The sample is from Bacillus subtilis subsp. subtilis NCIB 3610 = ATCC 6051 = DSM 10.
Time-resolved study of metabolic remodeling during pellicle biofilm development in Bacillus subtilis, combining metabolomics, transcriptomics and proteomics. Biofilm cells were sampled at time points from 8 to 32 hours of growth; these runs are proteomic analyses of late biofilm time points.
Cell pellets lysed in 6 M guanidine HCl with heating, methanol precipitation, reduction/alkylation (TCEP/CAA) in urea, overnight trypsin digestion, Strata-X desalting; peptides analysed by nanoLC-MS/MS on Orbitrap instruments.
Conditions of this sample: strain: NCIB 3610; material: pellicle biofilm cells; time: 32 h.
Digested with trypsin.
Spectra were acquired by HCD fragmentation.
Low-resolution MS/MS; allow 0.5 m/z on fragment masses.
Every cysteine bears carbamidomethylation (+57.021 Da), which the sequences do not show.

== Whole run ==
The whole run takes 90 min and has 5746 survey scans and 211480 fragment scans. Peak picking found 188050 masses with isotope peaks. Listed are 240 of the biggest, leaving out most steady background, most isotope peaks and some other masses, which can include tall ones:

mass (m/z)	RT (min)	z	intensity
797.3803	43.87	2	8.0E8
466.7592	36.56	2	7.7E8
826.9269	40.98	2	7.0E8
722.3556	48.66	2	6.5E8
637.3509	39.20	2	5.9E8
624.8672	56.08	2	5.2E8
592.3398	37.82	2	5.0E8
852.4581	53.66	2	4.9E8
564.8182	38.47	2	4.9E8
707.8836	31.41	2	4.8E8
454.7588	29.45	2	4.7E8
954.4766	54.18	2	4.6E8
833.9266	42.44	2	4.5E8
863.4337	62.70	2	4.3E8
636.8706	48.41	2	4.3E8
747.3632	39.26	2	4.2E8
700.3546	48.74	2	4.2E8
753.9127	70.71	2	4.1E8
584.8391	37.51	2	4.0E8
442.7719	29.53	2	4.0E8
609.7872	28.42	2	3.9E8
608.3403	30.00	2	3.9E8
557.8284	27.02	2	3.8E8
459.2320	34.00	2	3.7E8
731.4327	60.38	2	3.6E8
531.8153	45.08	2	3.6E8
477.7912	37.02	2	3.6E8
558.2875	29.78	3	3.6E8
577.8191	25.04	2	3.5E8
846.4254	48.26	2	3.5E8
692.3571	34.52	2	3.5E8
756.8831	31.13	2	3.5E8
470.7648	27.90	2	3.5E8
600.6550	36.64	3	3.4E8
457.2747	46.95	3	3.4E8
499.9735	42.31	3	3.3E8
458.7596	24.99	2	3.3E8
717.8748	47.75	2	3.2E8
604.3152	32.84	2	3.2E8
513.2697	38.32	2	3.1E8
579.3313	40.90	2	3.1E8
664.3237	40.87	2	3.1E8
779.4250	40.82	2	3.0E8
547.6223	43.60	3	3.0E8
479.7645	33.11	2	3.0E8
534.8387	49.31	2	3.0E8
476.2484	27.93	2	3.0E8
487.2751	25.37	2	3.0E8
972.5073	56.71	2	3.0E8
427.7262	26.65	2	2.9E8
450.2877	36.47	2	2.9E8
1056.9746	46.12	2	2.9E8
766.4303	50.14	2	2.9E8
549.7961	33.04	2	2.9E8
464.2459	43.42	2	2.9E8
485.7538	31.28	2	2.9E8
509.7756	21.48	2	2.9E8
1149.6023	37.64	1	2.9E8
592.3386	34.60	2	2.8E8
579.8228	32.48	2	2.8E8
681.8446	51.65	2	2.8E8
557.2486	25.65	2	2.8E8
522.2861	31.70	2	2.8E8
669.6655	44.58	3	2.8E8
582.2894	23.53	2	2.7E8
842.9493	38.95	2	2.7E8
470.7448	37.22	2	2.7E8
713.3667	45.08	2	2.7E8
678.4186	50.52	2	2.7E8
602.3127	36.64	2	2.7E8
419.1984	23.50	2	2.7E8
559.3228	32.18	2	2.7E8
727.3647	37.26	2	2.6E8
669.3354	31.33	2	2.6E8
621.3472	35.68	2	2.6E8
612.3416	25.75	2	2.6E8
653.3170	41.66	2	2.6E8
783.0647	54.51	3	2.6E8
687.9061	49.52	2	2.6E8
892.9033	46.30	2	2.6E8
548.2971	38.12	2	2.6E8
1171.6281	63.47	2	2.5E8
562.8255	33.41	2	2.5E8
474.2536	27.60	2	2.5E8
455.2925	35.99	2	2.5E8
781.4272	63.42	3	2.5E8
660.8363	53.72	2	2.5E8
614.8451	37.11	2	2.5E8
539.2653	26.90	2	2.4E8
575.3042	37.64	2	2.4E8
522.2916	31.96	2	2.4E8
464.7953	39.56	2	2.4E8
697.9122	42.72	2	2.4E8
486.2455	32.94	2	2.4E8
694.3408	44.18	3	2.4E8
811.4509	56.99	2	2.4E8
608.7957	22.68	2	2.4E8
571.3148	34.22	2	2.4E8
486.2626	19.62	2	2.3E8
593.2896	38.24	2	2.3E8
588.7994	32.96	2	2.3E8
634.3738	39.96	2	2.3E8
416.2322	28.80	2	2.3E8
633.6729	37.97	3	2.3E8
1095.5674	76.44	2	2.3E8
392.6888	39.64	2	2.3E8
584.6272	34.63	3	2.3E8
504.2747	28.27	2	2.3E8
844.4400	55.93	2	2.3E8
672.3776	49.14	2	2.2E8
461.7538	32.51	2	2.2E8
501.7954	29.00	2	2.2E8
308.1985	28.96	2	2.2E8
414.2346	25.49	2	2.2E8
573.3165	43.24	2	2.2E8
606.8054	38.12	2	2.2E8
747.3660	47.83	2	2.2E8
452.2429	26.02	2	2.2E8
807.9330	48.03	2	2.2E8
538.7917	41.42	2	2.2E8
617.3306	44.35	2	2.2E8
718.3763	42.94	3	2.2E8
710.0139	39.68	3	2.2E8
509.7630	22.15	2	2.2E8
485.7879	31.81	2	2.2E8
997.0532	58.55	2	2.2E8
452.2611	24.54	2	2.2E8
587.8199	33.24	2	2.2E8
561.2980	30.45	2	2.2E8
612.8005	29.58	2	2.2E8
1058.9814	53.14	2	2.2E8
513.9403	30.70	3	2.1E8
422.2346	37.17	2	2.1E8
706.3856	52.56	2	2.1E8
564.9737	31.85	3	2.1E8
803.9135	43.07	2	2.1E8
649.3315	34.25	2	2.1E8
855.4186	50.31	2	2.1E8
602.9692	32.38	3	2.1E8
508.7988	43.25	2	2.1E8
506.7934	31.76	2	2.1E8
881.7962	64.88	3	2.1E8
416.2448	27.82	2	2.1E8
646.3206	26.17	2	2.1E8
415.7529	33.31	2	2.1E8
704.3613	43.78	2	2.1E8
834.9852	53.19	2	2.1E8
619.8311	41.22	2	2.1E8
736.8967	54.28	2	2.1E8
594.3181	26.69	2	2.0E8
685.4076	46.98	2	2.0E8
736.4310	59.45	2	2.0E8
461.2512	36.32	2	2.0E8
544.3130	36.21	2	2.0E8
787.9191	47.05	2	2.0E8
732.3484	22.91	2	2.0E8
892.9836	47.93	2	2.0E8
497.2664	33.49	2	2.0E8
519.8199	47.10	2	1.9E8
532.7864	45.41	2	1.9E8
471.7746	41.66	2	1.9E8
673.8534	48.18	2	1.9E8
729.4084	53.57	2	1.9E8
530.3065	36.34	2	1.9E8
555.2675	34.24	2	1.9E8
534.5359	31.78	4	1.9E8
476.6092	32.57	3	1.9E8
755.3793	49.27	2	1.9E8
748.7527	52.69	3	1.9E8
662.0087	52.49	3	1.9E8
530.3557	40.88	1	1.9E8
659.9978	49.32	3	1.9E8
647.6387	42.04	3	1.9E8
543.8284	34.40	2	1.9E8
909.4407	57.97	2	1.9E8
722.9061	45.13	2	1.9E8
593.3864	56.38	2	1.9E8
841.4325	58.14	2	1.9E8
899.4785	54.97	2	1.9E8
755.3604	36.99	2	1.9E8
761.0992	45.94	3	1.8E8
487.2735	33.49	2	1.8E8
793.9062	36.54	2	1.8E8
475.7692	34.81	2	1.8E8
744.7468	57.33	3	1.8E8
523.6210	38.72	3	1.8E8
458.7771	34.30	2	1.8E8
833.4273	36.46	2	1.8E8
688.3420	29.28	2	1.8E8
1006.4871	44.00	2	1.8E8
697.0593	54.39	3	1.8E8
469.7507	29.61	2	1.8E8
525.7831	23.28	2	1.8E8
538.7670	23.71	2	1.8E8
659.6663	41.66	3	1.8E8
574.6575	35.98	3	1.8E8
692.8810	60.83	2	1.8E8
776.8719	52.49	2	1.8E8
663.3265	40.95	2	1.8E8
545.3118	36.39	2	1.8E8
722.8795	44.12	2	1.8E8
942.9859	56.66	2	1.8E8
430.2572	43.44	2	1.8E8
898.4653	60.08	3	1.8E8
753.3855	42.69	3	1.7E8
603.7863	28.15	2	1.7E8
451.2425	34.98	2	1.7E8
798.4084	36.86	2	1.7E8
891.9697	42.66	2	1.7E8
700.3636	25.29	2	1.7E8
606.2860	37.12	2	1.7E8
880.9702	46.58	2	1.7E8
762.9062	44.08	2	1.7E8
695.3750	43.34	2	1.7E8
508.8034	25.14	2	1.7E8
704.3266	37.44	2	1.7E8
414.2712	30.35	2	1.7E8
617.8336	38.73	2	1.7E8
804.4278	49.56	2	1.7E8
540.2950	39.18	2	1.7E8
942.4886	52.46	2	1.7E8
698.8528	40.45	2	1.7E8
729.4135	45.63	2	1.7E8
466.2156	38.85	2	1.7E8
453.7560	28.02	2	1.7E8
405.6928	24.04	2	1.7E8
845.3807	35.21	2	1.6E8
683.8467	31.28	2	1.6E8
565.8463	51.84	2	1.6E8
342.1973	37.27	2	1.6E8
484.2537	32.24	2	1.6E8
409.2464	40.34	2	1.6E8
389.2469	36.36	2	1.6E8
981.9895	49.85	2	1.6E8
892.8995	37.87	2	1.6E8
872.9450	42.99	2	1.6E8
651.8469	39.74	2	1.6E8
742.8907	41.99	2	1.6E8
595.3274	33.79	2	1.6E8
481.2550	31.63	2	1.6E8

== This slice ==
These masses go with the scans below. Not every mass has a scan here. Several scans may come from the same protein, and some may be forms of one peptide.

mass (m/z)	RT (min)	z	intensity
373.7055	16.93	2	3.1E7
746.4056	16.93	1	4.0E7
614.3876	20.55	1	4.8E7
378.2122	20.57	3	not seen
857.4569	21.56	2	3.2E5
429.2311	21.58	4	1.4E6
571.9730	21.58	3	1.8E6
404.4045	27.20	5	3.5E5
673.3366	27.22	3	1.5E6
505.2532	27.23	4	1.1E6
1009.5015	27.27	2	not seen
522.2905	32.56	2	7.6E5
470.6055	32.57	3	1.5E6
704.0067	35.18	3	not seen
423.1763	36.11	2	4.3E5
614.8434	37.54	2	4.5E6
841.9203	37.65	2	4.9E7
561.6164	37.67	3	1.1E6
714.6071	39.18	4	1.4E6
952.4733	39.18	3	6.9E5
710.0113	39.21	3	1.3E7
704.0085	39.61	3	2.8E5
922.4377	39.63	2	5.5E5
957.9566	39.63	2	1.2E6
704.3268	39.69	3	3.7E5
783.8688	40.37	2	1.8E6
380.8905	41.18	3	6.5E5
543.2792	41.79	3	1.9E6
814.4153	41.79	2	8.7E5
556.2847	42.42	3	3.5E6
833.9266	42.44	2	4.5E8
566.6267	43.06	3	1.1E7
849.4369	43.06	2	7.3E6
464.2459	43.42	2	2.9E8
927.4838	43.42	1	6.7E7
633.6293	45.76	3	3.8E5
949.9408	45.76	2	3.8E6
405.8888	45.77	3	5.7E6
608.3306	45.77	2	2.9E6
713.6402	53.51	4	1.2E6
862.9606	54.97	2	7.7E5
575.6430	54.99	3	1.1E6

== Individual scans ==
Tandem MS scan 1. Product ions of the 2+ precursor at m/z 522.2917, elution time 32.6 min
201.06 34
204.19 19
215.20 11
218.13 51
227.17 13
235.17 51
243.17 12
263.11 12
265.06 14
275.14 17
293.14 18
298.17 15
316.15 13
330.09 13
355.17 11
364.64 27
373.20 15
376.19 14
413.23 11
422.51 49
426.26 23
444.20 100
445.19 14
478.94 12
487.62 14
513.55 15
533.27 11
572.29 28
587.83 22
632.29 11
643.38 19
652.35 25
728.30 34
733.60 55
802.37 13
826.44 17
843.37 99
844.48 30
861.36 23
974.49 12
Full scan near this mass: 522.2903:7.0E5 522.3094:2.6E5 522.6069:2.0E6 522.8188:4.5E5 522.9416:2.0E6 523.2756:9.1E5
ID: SIDGVKPEAK
Confidence: 0.99
Ions assigned:
ion	m/z
b2	201.06
y2	218.13
b3-H2O	298.17
b3	316.15
y3-NH3	330.09
b4-H2O	355.17
y7++	364.64
b4	373.20
y8++	422.51
y4-H2O	426.26
y4	444.20
y4 13C	445.19
y9++	478.94
y5	572.29
y7	728.30
b8	826.44
y8	843.37
y8 13C	844.48

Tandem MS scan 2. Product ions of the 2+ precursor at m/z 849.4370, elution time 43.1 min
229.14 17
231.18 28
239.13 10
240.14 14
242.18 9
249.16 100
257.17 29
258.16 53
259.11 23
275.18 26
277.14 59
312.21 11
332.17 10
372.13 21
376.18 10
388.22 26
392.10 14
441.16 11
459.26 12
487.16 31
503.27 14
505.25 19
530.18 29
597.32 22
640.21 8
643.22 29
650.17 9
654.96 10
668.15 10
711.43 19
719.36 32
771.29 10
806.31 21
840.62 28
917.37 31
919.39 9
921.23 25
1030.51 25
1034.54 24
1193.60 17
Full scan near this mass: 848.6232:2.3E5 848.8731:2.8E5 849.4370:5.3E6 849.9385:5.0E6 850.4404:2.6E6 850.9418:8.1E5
ID: EFLDYLK(+70.04)SEDIQK
Confidence: 0.85
Lower-ranked matches: something unlisted, probability 0.15
Ions assigned:
ion	m/z
a2	249.16
y2-H2O	257.17
y2-NH3	258.16
y2	275.18
b2	277.14
b3-H2O	372.13
y3	388.22
y7++	459.26
b4-H2O	487.16
y4	503.27
b4	505.25
y9++	597.32
a5	640.21
y10++	654.96
b5	668.15
y11++	711.43
y6	719.36
precursor-H2O++	840.62
y7	917.37
y8	1030.51
y9	1193.60

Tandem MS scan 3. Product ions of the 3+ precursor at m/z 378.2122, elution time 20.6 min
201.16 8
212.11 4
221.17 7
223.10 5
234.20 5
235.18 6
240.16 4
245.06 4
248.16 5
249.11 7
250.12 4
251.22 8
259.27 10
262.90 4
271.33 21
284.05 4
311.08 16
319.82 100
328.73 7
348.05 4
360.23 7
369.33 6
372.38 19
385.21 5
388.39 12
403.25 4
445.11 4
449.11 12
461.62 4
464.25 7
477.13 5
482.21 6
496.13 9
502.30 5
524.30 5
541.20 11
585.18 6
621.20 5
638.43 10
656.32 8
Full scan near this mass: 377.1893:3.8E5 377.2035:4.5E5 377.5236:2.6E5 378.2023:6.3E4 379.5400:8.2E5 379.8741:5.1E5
ID: EDLHPPIRR
Confidence: 0.99
Ions assigned:
ion	m/z
b2	245.06
b4++	248.16
y6+++	259.27
y4++	271.33
y5++	319.82
precursor-H2O+++	372.38
y6++	388.39
y8++	502.30
y4	541.20
y5	638.43

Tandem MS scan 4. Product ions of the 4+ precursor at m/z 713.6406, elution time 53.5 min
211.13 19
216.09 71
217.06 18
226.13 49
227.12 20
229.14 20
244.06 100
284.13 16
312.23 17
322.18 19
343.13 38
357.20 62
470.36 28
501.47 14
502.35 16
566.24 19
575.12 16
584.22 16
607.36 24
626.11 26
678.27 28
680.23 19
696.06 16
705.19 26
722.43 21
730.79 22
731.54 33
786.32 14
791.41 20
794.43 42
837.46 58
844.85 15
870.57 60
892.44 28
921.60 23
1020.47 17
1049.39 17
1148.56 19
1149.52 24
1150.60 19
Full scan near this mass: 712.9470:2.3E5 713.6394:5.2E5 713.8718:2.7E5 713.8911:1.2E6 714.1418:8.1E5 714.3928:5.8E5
ID: NEVENTGVAHIVQPLTEQTLAHLPLK
Confidence: 0.99
Ions assigned:
ion	m/z
a2	216.09
b2-H2O	226.13
b2	244.06
b3	343.13
y3	357.20
y4	470.36
y5	607.36
y11++	626.11
y6	678.27
y13++	730.79
y7	791.41
y23+++	837.46
y15++	844.85
y24+++	870.57
y8	892.44
y9	1020.47
y10	1149.52
y10 13C	1150.60

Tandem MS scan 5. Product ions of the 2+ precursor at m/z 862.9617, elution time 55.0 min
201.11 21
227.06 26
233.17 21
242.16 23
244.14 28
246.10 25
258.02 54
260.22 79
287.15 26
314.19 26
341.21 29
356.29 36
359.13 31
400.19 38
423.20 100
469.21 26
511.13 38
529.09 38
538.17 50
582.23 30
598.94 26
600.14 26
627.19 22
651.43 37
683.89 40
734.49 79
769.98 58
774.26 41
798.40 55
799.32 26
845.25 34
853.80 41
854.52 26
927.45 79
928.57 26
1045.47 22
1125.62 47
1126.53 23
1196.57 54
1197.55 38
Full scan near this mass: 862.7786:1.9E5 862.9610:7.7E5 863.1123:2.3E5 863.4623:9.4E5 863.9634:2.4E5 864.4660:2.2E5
ID: GEATGLAK(+70.04)EFLDYLK
Confidence: 0.85
Lower-ranked matches: something unlisted, probability 0.15
Ions assigned:
ion	m/z
y2-H2O	242.16
b3	258.02
y2	260.22
b4-H2O	341.21
b4	359.13
y3	423.20
b6-H2O	511.13
b6	529.09
y4	538.17
b7-H2O	582.23
y9++	598.94
b7	600.14
y5	651.43
y11++	683.89
y12++	734.49
y13++	769.98
y6 or b8	798.40
precursor-H2O++	853.80
y7	927.45
y7 13C	928.57
y8	1125.62
y8 13C	1126.53
y9	1196.57
y9 13C	1197.55

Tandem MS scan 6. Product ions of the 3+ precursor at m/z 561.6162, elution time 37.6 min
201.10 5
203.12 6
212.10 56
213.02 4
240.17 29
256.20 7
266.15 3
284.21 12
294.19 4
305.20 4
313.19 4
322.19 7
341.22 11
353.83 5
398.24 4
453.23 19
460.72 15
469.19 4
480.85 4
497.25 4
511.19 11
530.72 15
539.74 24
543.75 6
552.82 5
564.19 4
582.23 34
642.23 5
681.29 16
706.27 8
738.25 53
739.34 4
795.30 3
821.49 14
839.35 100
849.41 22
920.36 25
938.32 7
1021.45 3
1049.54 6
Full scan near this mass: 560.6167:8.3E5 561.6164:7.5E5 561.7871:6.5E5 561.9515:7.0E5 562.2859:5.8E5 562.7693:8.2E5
ID: SIVTDQGYIPVTDM(+15.99)K
Confidence: 0.90
Ions assigned:
ion	m/z
b2	201.10
y2	294.19
y5++	305.20
y6++	353.83
y9-H2O++	511.19
y6	706.27

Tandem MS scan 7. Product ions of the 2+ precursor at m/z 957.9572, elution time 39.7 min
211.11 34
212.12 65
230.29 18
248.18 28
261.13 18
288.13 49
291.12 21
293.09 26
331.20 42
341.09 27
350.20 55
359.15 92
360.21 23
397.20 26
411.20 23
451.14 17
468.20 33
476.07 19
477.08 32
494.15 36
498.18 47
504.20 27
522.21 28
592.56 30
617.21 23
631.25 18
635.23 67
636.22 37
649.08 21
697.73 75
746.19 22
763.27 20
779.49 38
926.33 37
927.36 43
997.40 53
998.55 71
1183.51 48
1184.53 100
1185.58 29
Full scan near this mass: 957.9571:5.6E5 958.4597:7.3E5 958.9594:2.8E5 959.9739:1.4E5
ID: ATGEYPIWAYQHSYTK
Confidence: 0.99
Ions assigned:
ion	m/z
b3-H2O	212.12
y2	248.18
b4-H2O	341.09
b4	359.15
b4 13C	360.21
y3	411.20
a5	494.15
y4	498.18
b5-H2O	504.20
b5	522.21
y9++	592.56
y5-H2O	617.21
y5	635.23
y10++	649.08
y6	763.27
y7	926.33
y8	997.40
y9	1183.51

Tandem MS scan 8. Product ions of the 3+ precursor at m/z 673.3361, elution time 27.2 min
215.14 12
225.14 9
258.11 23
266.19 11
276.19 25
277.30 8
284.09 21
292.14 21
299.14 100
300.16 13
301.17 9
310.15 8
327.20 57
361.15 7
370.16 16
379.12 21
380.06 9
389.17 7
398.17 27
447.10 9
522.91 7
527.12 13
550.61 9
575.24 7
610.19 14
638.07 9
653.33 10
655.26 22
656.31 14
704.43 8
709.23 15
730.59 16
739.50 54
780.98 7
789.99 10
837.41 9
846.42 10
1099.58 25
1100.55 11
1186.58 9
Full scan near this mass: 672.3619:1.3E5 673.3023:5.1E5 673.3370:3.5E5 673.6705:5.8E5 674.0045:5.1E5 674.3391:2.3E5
ID: YYLTPGHSPGHVVYYHK
Confidence: 0.99
Ions assigned:
ion	m/z
y2-H2O	266.19
y2	284.09
a2	299.14
b2	327.20
y3	447.10
y14+++	527.12
y9++	550.61
y4	610.19
b5	638.07
y11-H2O++	653.33
b12++	655.26
y5	709.23
y13++	739.50
y14-H2O++	780.98
y14++	789.99
y15-H2O++	837.41
y15++	846.42
y9	1099.58
y9 13C	1100.55
y10	1186.58

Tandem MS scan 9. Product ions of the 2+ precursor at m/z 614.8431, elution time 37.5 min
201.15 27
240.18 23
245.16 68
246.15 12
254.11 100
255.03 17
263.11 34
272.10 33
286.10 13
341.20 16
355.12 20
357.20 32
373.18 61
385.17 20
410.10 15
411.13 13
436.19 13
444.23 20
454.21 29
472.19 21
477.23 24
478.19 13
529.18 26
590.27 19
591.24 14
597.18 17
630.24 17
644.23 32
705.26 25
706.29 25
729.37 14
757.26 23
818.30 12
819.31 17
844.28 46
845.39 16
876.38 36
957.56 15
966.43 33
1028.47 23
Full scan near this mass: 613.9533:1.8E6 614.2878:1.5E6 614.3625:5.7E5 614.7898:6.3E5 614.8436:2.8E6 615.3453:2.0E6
ID: VTALSIDGVKPE
Confidence: 0.99
Ions assigned:
ion	m/z
b2	201.15
y2	245.16
b3-H2O	254.11
b3	272.10
y3-H2O	355.12
a4	357.20
y3	373.18
b4	385.17
a5	444.23
b5-H2O or y4-H2O	454.21
y4 or b5	472.19
y5	529.18
y6	644.23
a8	729.37
y7 or b8	757.26
y8	844.28
y8 13C	845.39
y9	957.56
b10-H2O	966.43
y10	1028.47

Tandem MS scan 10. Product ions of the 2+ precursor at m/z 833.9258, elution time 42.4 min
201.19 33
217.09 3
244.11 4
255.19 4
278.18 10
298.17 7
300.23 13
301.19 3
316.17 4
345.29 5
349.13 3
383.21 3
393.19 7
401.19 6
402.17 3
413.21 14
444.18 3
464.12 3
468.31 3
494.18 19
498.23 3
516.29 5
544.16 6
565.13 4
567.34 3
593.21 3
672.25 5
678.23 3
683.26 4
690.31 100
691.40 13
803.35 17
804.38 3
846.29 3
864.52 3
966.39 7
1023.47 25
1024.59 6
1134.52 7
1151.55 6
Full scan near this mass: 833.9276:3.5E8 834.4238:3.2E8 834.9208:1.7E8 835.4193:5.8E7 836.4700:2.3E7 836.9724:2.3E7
Against scan 6, the neutral mass is about 15.99 Da lighter. Shared peaks include that scan's b2. Shifted by that mass: scan 6's y2 to 278.18, y6 to 690.31.
ID: SIVTDQGYIPVTDMK
Confidence: 0.99
Ions assigned:
ion	m/z
b2	201.19
y2	278.18
b3	300.23
b4-H2O	383.21
y3	393.19
b4	401.19
y4	494.18
b5-H2O	498.23
b5	516.29
y5	593.21
y6-H2O	672.25
b7-H2O	683.26
y6	690.31
y6 13C	691.40
y7	803.35
y7 13C	804.38
b8-H2O	846.29
b8	864.52
y8	966.39
y9	1023.47
y9 13C	1024.59
y10-NH3	1134.52
y10	1151.55

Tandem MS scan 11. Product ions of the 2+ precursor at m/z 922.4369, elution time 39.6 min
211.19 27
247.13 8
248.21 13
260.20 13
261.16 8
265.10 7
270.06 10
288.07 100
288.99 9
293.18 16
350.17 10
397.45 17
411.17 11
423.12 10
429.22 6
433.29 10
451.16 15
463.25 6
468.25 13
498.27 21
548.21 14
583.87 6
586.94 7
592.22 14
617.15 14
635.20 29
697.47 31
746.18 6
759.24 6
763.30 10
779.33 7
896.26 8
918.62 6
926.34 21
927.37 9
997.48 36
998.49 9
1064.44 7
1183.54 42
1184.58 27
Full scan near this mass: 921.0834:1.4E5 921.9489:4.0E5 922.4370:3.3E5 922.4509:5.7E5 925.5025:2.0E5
Against scan 7, the neutral mass is about 71.04 Da lighter. The two peak together, so the shorter may have broken off the longer in the ion source. The peaks in common include scan 7's y3, y4, y5, y6, y7, y8, y9 and y9++. Moved by the same mass: scan 7's b4 to 288.07 (b3 here), b5 to 451.16 (b4 here).
ID: TGEYPIWAYQHSYTK
Confidence: 0.99
Ions assigned:
ion	m/z
y2	248.21
a3	260.20
b3-H2O	270.06
b3	288.07
y3	411.17
a4	423.12
b4-H2O	433.29
b4	451.16
y4	498.27
b5	548.21
y9++	592.22
y5	635.20
y11++	697.47
y6-NH3	746.18
y6	763.30
y12++	779.33
y7	926.34
y7 13C	927.37
y8	997.48
y8 13C	998.49
b9-NH3	1064.44
y9	1183.54
y9 13C	1184.58

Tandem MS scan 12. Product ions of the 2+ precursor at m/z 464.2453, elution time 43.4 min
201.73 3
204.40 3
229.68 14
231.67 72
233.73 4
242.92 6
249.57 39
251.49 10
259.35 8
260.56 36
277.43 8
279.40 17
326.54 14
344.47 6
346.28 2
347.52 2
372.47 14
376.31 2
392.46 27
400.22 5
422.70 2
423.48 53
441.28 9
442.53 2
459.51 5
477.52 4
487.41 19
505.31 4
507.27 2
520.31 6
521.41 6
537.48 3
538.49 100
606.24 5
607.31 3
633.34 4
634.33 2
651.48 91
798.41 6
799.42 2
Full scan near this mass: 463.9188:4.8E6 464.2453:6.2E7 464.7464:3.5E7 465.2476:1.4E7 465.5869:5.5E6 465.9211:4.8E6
Against scan 2, the neutral mass is about 770.38 Da lighter. Recurring here: scan 2's b2 and b4. Moved by the same mass, divided by the ion's charge: scan 2's y8 to 260.56 (y2 here), y9 to 423.48 (y3 here), y11++ to 326.54 (y5++ here).
ID: EFLDYLK
Confidence: 0.85
Lower-ranked matches: something unlisted, probability 0.15
Ions assigned:
ion	m/z
a2	249.57
b2-H2O	259.35
y2	260.56
b2	277.43
y5++	326.54
b3-H2O	372.47
y3	423.48
b4-H2O	487.41
b4	505.31
y4-NH3	521.41
y4	538.49
y5	651.48

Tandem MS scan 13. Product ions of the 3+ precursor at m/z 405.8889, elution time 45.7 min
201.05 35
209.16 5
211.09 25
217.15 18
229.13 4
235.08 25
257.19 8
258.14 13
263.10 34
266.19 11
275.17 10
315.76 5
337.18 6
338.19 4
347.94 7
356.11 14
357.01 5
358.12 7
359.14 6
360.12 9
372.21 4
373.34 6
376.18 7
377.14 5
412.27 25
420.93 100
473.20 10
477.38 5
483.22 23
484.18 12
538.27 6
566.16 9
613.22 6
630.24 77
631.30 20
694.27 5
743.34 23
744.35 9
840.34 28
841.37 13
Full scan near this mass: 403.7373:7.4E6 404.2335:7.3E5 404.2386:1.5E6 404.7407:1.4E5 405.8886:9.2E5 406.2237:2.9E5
ID: FDIPIFAHQK
Confidence: 0.99
Ions assigned:
ion	m/z
y5+++	211.09
a2	235.08
y2-H2O	257.19
y2-NH3	258.14
b2	263.10
y2	275.17
y5++	315.76
y6++	372.21
b3	376.18
y3	412.27
y7++	420.93
b4	473.20
y8++	477.38
y4	483.22
y5	630.24
y5 13C	631.30
y6	743.34
y6 13C	744.35
y7	840.34
y7 13C	841.37

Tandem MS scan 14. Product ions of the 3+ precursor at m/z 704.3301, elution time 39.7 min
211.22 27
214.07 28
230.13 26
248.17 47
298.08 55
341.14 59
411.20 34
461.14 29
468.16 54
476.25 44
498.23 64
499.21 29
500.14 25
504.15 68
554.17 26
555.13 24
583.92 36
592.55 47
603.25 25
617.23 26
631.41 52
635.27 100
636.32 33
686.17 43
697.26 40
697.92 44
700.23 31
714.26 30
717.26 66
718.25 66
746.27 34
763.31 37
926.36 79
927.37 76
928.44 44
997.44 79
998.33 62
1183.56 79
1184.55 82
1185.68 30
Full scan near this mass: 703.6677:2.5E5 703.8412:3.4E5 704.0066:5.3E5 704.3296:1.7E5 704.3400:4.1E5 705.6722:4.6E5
ID: N(-17.03)VATGEYPIWAYQHSYTK
Confidence: 0.25
Lower-ranked matches: something unlisted, probability 0.75
Ions assigned:
ion	m/z
b5++	214.07
y2-H2O	230.13
y2	248.17
y3	411.20
y4	498.23
y9++	592.55
y5-H2O	617.23
y5	635.27
y5 13C	636.32
y11++	697.26
b7-H2O	700.23
y6	763.31
y7	926.36
y8	997.44
y8 13C	998.33
y9	1183.56

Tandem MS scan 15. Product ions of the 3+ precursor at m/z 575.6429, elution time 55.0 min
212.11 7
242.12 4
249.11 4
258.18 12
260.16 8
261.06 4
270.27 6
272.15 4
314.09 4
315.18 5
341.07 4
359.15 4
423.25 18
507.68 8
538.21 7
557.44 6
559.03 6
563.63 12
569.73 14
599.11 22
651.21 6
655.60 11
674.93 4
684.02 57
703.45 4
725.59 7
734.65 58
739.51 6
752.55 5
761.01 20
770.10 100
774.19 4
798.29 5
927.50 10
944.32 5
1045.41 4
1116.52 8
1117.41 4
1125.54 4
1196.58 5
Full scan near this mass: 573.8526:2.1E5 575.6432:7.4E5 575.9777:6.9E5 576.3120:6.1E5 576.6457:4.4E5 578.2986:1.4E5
Same neutral mass as scan 5, at another charge and at about the same time. Shared peaks include scan 5's y4, y5, y8, y9, y9++, y11++, y12++ and y13++.
ID: GEATGLAK(+70.04)EFLDYLK
Confidence: 0.55
Lower-ranked matches: something unlisted, probability 0.45
Ions assigned:
ion	m/z
y3++	212.11
y2-H2O	242.12
b3	258.18
y2	260.16
b4-H2O	341.07
b4	359.15
y3	423.25
y13-H2O+++	507.68
y4	538.21
y8++	563.63
precursor-H2O+++	569.73
y9++	599.11
y5	651.21
y10++	655.60
y11-H2O++	674.93
y11++	684.02
y12++	734.65
y13-H2O++	761.01
y13++	770.10
y7 or b9	927.50
y8	1125.54
y9	1196.58

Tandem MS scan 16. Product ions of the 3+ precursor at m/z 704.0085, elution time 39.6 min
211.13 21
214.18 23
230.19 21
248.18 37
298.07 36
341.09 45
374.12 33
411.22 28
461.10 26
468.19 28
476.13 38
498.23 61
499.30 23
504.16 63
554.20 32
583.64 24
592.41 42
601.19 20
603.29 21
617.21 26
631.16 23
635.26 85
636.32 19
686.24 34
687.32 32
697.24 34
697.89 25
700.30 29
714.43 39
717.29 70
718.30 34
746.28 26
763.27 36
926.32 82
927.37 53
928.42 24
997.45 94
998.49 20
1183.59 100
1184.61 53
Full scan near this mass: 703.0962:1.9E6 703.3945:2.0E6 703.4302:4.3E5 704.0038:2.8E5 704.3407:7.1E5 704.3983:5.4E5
Compared with scan 7, this peptide measures about 195.10 Da heavier. Recurring here: scan 7's y3, y4, y5, y6, y7, y8, y9 and y9++. Shifted by that mass: scan 7's b4 to 554.20 (b6 here), b5 to 717.29 (b7 here).
ID: NVAT(-18.01)GEYPIWAYQHSYTK
Confidence: 0.55
Lower-ranked matches: NVATGE(-18.01)YPIWAYQHSYTK, probability 0.30; something unlisted, probability 0.15
Ions assigned for the leading candidate:
ion	m/z
b2	214.18
y2-H2O	230.19
y2	248.18
y3	411.22
y4	498.23
y4 13C	499.30
b6	554.20
y9++	592.41
y5-H2O	617.21
y5	635.26
y5 13C	636.32
y11++	697.24
b7-NH3	700.30
b7	717.29
b7 13C	718.30
y6-NH3	746.28
y6	763.27
y7	926.32
y7 13C	927.37
y8	997.45
y9	1183.59
y9 13C	1184.61

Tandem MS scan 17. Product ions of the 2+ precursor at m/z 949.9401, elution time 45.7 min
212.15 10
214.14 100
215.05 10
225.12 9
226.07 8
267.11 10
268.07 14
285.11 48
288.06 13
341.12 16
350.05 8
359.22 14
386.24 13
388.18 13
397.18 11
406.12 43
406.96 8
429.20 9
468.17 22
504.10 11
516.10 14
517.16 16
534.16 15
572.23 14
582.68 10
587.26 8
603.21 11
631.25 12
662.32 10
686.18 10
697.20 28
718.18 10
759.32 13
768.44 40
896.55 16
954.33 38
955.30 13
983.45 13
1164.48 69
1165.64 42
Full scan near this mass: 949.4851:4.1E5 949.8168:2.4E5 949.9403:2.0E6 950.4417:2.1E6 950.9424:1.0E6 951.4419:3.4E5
ID: NVATGEYPIWAYQHSY
Confidence: 0.99
Ions assigned:
ion	m/z
b2	214.14
b3-H2O	267.11
b3-NH3	268.07
b3	285.11
b4	386.24
y3-H2O	388.18
y3	406.12
y3 13C	406.96
y4-H2O	516.10
y4-NH3	517.16
y4	534.16
b6	572.23
y9++	582.68
y5	697.20
b7-NH3	718.18
y6	768.44
y7	954.33
y7 13C	955.30
y9	1164.48
y9 13C	1165.64

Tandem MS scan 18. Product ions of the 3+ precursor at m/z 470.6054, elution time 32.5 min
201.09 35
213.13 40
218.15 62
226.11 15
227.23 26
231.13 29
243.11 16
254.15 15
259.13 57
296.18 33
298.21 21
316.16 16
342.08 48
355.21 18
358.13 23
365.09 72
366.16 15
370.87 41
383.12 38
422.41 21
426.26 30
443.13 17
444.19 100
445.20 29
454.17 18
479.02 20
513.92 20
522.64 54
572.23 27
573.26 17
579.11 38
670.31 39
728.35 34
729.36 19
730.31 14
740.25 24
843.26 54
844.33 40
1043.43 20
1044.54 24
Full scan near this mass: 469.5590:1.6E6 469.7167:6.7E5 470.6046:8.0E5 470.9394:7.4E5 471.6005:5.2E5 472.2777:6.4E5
Compared with scan 1, this peptide measures about 366.23 Da heavier. The two peak together, so the shorter may have broken off the longer in the ion source. The peaks in common include scan 1's y2, y4, y5, y7, y7++, y8, y8++ and y9++.
ID: VT(-18.01)ALSIDGVKPEAK
Confidence: 0.80
Lower-ranked matches: something unlisted, probability 0.20
Ions assigned:
ion	m/z
y2-NH3	201.09
y2	218.15
a3	226.11
b3	254.15
b7++	342.08
y7++	365.09
y8++	422.41
y4	444.19
y4 13C	445.20
b5	454.17
y9++	479.02
y10++	522.64
y5	572.23
y11++	579.11
y7	728.35
y7 13C	729.36
y8	843.26
y10	1043.43

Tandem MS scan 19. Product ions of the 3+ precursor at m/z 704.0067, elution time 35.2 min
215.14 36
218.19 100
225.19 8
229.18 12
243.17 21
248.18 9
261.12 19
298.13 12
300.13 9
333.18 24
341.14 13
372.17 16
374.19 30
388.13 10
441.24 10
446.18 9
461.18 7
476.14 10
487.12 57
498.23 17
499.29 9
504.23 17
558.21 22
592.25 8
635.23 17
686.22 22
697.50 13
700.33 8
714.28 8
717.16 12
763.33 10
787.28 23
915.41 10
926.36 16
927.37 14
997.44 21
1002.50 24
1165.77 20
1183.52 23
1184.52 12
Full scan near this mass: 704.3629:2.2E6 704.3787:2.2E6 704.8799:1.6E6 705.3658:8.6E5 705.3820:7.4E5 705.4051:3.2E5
ID: NVAT(-18.01)GEYPIWAYQHSYTK
Confidence: 0.25
Lower-ranked matches: NVATGE(-18.01)YPIWAYQHSYTK, probability 0.10; something unlisted, probability 0.65
Ions assigned for the leading candidate:
ion	m/z
y2	248.18
y4	498.23
y9++	592.25
y5	635.23
y11++	697.50
b7-NH3	700.33
b7	717.16
y6	763.33
y7	926.36
y8	997.44
y9	1183.52

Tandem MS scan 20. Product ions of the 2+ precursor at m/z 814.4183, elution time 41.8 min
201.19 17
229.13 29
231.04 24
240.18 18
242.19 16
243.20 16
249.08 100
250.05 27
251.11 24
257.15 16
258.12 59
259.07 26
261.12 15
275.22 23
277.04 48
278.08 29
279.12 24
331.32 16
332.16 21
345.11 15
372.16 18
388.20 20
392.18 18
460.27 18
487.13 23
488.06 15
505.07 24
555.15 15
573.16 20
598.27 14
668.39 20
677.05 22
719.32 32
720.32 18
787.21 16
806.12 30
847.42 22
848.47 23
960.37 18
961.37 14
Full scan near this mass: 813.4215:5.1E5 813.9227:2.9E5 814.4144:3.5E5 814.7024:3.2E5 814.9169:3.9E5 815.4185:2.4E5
Compared with scan 2, the neutral mass is about 70.04 Da lighter. Shared peaks include that scan's b2, b4, y2, y3 and y6. Shifted by that mass: scan 2's y7 to 847.42, y8 to 960.37.
ID: EFLDYLKSEDIQK
Confidence: 0.99
Ions assigned:
ion	m/z
a2	249.08
y2-H2O	257.15
y2-NH3	258.12
y2	275.22
b2	277.04
b3-H2O	372.16
y3	388.20
b4-H2O	487.13
b4	505.07
y6	719.32
y6 13C	720.32
y7	847.42
y8	960.37
y8 13C	961.37

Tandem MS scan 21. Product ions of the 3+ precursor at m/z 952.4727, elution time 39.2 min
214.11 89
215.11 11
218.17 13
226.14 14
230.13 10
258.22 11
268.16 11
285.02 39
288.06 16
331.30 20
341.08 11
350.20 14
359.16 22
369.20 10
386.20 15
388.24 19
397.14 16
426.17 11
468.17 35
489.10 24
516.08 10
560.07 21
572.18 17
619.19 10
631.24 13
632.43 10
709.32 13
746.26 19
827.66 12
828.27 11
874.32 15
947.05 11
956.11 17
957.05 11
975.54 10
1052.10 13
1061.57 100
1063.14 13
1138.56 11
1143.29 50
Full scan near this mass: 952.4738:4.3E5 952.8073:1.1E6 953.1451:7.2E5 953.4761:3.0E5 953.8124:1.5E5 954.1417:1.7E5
Relative to scan 17, this peptide measures about 956.53 Da heavier. Recurring here: scan 17's b2, b3, b4 and b6.
ID: NVATGEYPIWAYQHSYTKGEATGLAK
Confidence: 0.99
Ions assigned:
ion	m/z
b2	214.11
y2	218.17
b3	285.02
y3	331.30
b4	386.20
y4	388.24
b5-NH3	426.17
y5	489.10
y6	560.07
b6	572.18
y8	746.26
y15++	827.66
y9	874.32
y17++	956.11
y10	975.54
y19-H2O++	1052.10
y11	1138.56

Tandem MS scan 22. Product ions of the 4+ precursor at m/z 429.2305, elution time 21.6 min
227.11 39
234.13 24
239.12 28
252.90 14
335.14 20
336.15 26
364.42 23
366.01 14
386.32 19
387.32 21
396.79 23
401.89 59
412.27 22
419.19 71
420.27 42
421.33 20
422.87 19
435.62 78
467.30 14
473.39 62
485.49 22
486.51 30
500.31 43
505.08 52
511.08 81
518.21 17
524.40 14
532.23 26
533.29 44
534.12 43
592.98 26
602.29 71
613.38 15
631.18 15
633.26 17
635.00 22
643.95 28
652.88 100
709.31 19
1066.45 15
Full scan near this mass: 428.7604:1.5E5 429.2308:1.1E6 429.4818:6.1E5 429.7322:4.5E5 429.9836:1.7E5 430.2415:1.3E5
ID: AILLTHGHSDHIGGASK
Confidence: 0.99
Ions assigned:
ion	m/z
y2	234.13
y7++	335.14
y12+++	401.89
y5	419.19
y10++	505.08
y11-H2O++	524.40
y6	532.23
y11++	533.29
y12-H2O++	592.98
y14++	709.31

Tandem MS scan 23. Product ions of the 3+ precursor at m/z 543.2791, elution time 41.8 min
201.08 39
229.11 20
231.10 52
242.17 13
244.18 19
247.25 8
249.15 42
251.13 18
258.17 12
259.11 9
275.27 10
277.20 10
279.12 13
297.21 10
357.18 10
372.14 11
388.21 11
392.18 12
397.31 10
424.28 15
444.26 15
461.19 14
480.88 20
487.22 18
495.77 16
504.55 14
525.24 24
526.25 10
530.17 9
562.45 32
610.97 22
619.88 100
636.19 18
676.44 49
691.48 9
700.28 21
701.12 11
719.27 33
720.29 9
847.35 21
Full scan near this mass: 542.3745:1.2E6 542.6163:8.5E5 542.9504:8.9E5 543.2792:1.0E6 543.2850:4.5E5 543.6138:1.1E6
The same neutral mass as scan 20, at another charge and at about the same time. Recurring here: that scan's b2, y2, y3, y6 and y7.
ID: EFLDYLKSEDIQK
Confidence: 0.99
Ions assigned:
ion	m/z
a2	249.15
y2-NH3	258.17
y2	275.27
b2	277.20
b3-H2O	372.14
y3	388.21
y7++	424.28
y8++	480.88
b4-H2O	487.22
y9++	562.45
y10++	619.88
y11++	676.44
y6	719.27
y6 13C	720.29
y7	847.35

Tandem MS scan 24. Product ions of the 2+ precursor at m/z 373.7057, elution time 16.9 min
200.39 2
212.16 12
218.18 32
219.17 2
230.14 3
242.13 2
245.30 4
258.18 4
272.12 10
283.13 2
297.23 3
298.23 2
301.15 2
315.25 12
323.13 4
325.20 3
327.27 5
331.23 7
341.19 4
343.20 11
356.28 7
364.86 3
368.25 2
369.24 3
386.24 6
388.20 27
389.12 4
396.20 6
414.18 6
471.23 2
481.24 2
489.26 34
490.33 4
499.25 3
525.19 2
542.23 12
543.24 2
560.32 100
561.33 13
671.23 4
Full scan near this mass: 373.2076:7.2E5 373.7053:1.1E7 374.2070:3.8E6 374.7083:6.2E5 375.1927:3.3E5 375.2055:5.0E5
Compared with scan 21, the neutral mass is about 2109.00 Da lighter. Recurring here: scan 21's y2, y3, y4, y5 and y6.
ID: GEATGLAK
Confidence: 0.99
Ions assigned:
ion	m/z
y2	218.18
a3	230.14
b3	258.18
y6-H2O++ or y6-NH3++	272.12
y3	331.23
b4-H2O	341.19
y4	388.20
y4 13C	389.12
y5-H2O	471.23
y5	489.26
y5 13C	490.33
y6-H2O	542.23
y6	560.32
y6 13C	561.33

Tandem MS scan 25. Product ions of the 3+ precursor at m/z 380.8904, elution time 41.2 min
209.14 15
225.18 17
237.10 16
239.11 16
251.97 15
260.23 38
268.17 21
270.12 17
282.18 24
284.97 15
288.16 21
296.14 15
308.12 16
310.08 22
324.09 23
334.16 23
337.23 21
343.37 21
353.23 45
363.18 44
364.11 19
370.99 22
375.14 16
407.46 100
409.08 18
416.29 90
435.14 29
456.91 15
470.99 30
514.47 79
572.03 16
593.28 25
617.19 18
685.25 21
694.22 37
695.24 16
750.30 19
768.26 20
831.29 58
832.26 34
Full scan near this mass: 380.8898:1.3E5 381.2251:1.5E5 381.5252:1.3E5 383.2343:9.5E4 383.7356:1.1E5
ID: IPVHTWFIK
Confidence: 0.99
Ions assigned:
ion	m/z
y2	260.23
a3	282.18
b3	310.08
y8+++	343.37
precursor-H2O+++	375.14
y3 or y6-H2O++	407.46
y6++	416.29
y8++	514.47
y4	593.28
y5	694.22
y5 13C	695.24
y6	831.29
y6 13C	832.26

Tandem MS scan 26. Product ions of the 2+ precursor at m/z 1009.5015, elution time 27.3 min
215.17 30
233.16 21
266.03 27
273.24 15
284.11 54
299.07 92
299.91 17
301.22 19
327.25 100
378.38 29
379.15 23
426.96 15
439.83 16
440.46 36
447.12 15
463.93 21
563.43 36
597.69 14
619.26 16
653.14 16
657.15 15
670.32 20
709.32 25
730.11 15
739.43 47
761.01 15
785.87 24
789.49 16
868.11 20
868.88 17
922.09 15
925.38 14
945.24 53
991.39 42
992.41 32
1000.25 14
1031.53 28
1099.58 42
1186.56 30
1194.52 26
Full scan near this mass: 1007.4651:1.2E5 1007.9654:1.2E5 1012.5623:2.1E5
The same neutral mass as scan 8, in a different charge state and at about the same time. Shared peaks include that scan's b2, y2, y3, y5, y9, y10 and y13++.
ID: YYLTPGHSPGHVVYYHK
Confidence: 0.99
Ions assigned:
ion	m/z
y2-H2O	266.03
y2	284.11
a2	299.07
b2	327.25
y3	447.12
y5	709.32
y13++	739.43
b15++	868.11
y9	1099.58
y10	1186.56

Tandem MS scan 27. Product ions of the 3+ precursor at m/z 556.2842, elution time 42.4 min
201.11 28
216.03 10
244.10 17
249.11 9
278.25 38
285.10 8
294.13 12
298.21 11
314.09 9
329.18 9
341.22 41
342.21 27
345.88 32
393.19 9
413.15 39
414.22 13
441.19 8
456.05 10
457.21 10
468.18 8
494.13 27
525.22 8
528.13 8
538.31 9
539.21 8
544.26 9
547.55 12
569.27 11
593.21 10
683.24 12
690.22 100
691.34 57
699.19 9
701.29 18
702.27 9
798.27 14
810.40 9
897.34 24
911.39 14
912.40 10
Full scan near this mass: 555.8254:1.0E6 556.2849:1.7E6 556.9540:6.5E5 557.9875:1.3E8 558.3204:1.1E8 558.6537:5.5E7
Same neutral mass as scan 10, at another charge and at about the same time. The peaks in common include scan 10's b2, y2, y3, y4, y5 and y6.
ID: SIVTDQGYIPVTDMK
Confidence: 0.99
Ions assigned:
ion	m/z
b2	201.11
y2	278.25
y6++	345.88
y3	393.19
y4	494.13
y5	593.21
b7-H2O	683.24
y6	690.22
y6 13C	691.34
b7	701.29
b7 13C	702.27

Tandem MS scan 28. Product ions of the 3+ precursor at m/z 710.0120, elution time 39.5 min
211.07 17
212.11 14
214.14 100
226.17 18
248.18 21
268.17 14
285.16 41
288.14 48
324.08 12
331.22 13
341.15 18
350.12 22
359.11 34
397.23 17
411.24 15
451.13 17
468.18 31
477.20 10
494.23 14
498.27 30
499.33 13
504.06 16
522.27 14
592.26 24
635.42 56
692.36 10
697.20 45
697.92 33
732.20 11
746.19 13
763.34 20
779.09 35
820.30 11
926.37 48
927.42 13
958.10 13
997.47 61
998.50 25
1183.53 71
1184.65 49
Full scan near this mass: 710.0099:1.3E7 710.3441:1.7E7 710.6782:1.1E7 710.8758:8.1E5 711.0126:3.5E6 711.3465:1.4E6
Against scan 7, this peptide measures about 213.11 Da heavier. Shared peaks include scan 7's y3, y4, y5, y6, y7, y8, y9 and y9++.
ID: NVATGEYPIWAYQHSYTK
Confidence: 0.99
Ions assigned:
ion	m/z
b2	214.14
y2	248.18
b3-NH3	268.17
b3	285.16
y3	411.24
y4	498.27
y4 13C	499.33
y9++	592.26
y5	635.42
y11++	697.20
y6	763.34
y12++	779.09
y7	926.37
y7 13C	927.42
y16++	958.10
y8	997.47
y8 13C	998.50
y9	1183.53
y9 13C	1184.65

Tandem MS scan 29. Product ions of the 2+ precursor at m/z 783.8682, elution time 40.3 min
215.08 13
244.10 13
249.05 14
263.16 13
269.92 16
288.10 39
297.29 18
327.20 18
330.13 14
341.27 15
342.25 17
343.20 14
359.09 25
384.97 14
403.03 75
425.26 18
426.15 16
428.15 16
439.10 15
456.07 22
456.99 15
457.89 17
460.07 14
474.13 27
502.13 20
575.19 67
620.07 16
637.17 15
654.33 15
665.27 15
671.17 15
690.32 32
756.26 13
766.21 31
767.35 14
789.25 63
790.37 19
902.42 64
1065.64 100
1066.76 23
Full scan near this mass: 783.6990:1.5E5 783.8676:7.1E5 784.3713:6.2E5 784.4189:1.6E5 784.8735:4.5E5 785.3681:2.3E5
ID: DGDDVYIVDTGIER
Confidence: 0.99
Ions assigned:
ion	m/z
b3-H2O	269.92
b3	288.10
b4-H2O	384.97
b4	403.03
y4 or a5	474.13
b5	502.13
y5	575.19
a6	637.17
b6	665.27
y6	690.32
y7	789.25
y7 13C	790.37
y8	902.42
y9	1065.64
y9 13C	1066.76

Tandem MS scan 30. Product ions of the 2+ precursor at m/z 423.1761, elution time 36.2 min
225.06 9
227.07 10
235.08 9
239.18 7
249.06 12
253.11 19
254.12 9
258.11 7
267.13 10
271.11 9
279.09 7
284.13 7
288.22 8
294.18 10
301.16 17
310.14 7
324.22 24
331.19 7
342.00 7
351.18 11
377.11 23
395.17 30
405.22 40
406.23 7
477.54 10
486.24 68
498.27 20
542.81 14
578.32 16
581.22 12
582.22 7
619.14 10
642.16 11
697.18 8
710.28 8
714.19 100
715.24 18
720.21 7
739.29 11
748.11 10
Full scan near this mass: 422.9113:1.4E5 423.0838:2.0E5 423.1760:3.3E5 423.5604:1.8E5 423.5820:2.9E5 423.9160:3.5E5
ID: none found

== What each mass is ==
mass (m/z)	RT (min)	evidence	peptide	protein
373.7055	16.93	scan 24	GEATGLAK	pstS
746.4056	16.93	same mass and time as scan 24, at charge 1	GEATGLAK	pstS
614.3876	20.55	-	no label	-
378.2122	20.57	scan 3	EDLHPPIRR	yybB
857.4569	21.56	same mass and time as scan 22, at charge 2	AILLTHGHSDHIGGASK	yybB
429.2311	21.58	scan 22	AILLTHGHSDHIGGASK	yybB
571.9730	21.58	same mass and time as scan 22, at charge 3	AILLTHGHSDHIGGASK	yybB
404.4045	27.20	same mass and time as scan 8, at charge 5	YYLTPGHSPGHVVYYHK	yybB
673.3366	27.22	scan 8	YYLTPGHSPGHVVYYHK	yybB
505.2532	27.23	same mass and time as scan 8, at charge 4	YYLTPGHSPGHVVYYHK	yybB
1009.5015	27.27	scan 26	YYLTPGHSPGHVVYYHK	yybB
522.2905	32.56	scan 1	SIDGVKPEAK	pstS
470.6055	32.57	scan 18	VT(-18.01)ALSIDGVKPEAK (uncertain)	pstS, if the peptide is right
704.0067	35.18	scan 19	NVAT(-18.01)GEYPIWAYQHSYTK (only a guess)	pstS, if the peptide is right
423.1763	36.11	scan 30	no label	-
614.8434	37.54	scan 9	VTALSIDGVKPE	pstS
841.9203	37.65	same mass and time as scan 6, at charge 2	SIVTDQGYIPVTDM(+15.99)K	pstS
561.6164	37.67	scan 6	SIVTDQGYIPVTDM(+15.99)K	pstS
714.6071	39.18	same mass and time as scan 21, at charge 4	NVATGEYPIWAYQHSYTKGEATGLAK	pstS
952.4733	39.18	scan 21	NVATGEYPIWAYQHSYTKGEATGLAK	pstS
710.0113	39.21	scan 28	NVATGEYPIWAYQHSYTK	pstS
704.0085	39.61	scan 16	NVAT(-18.01)GEYPIWAYQHSYTK (site uncertain)	pstS
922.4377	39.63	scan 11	TGEYPIWAYQHSYTK	pstS
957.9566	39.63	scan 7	ATGEYPIWAYQHSYTK	pstS
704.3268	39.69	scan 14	N(-17.03)VATGEYPIWAYQHSYTK (only a guess)	pstS, if the peptide is right
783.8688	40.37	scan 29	DGDDVYIVDTGIER	yybB
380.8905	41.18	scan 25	IPVHTWFIK	yybB
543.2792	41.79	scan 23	EFLDYLKSEDIQK	pstS
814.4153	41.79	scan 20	EFLDYLKSEDIQK	pstS
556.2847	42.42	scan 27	SIVTDQGYIPVTDMK	pstS
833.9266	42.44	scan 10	SIVTDQGYIPVTDMK	pstS
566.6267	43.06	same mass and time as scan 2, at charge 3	EFLDYLK(+70.04)SEDIQK	pstS
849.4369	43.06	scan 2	EFLDYLK(+70.04)SEDIQK	pstS
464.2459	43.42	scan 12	EFLDYLK	pstS
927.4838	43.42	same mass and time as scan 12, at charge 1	EFLDYLK	pstS
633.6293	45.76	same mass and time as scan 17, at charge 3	NVATGEYPIWAYQHSY	pstS
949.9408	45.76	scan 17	NVATGEYPIWAYQHSY	pstS
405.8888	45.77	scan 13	FDIPIFAHQK	yybB
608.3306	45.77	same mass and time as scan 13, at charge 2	FDIPIFAHQK	yybB
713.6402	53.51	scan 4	NEVENTGVAHIVQPLTEQTLAHLPLK	yybB
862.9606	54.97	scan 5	GEATGLAK(+70.04)EFLDYLK	pstS
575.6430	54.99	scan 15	GEATGLAK(+70.04)EFLDYLK (uncertain)	pstS, if the peptide is right

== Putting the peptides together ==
- Scans 1, 2, 5, 6, 7, 9, 10, 11, 12, 16, 17, 20, 21, 23, 24, 27 and 28: 12 peptides of Phosphate-binding protein PstS (pstS, P46338). These scans cover residues 223-290 of its 300 residues. Scans 14, 15, 18 and 19 may belong here too.
- Scans 3, 4, 8, 13, 22, 25, 26 and 29: 7 peptides of Probable metallo-hydrolase YybB (yybB, P37502). These scans cover residues 23-45, 62-78, 83-92, 107-149 and 165-173 of its 220 residues.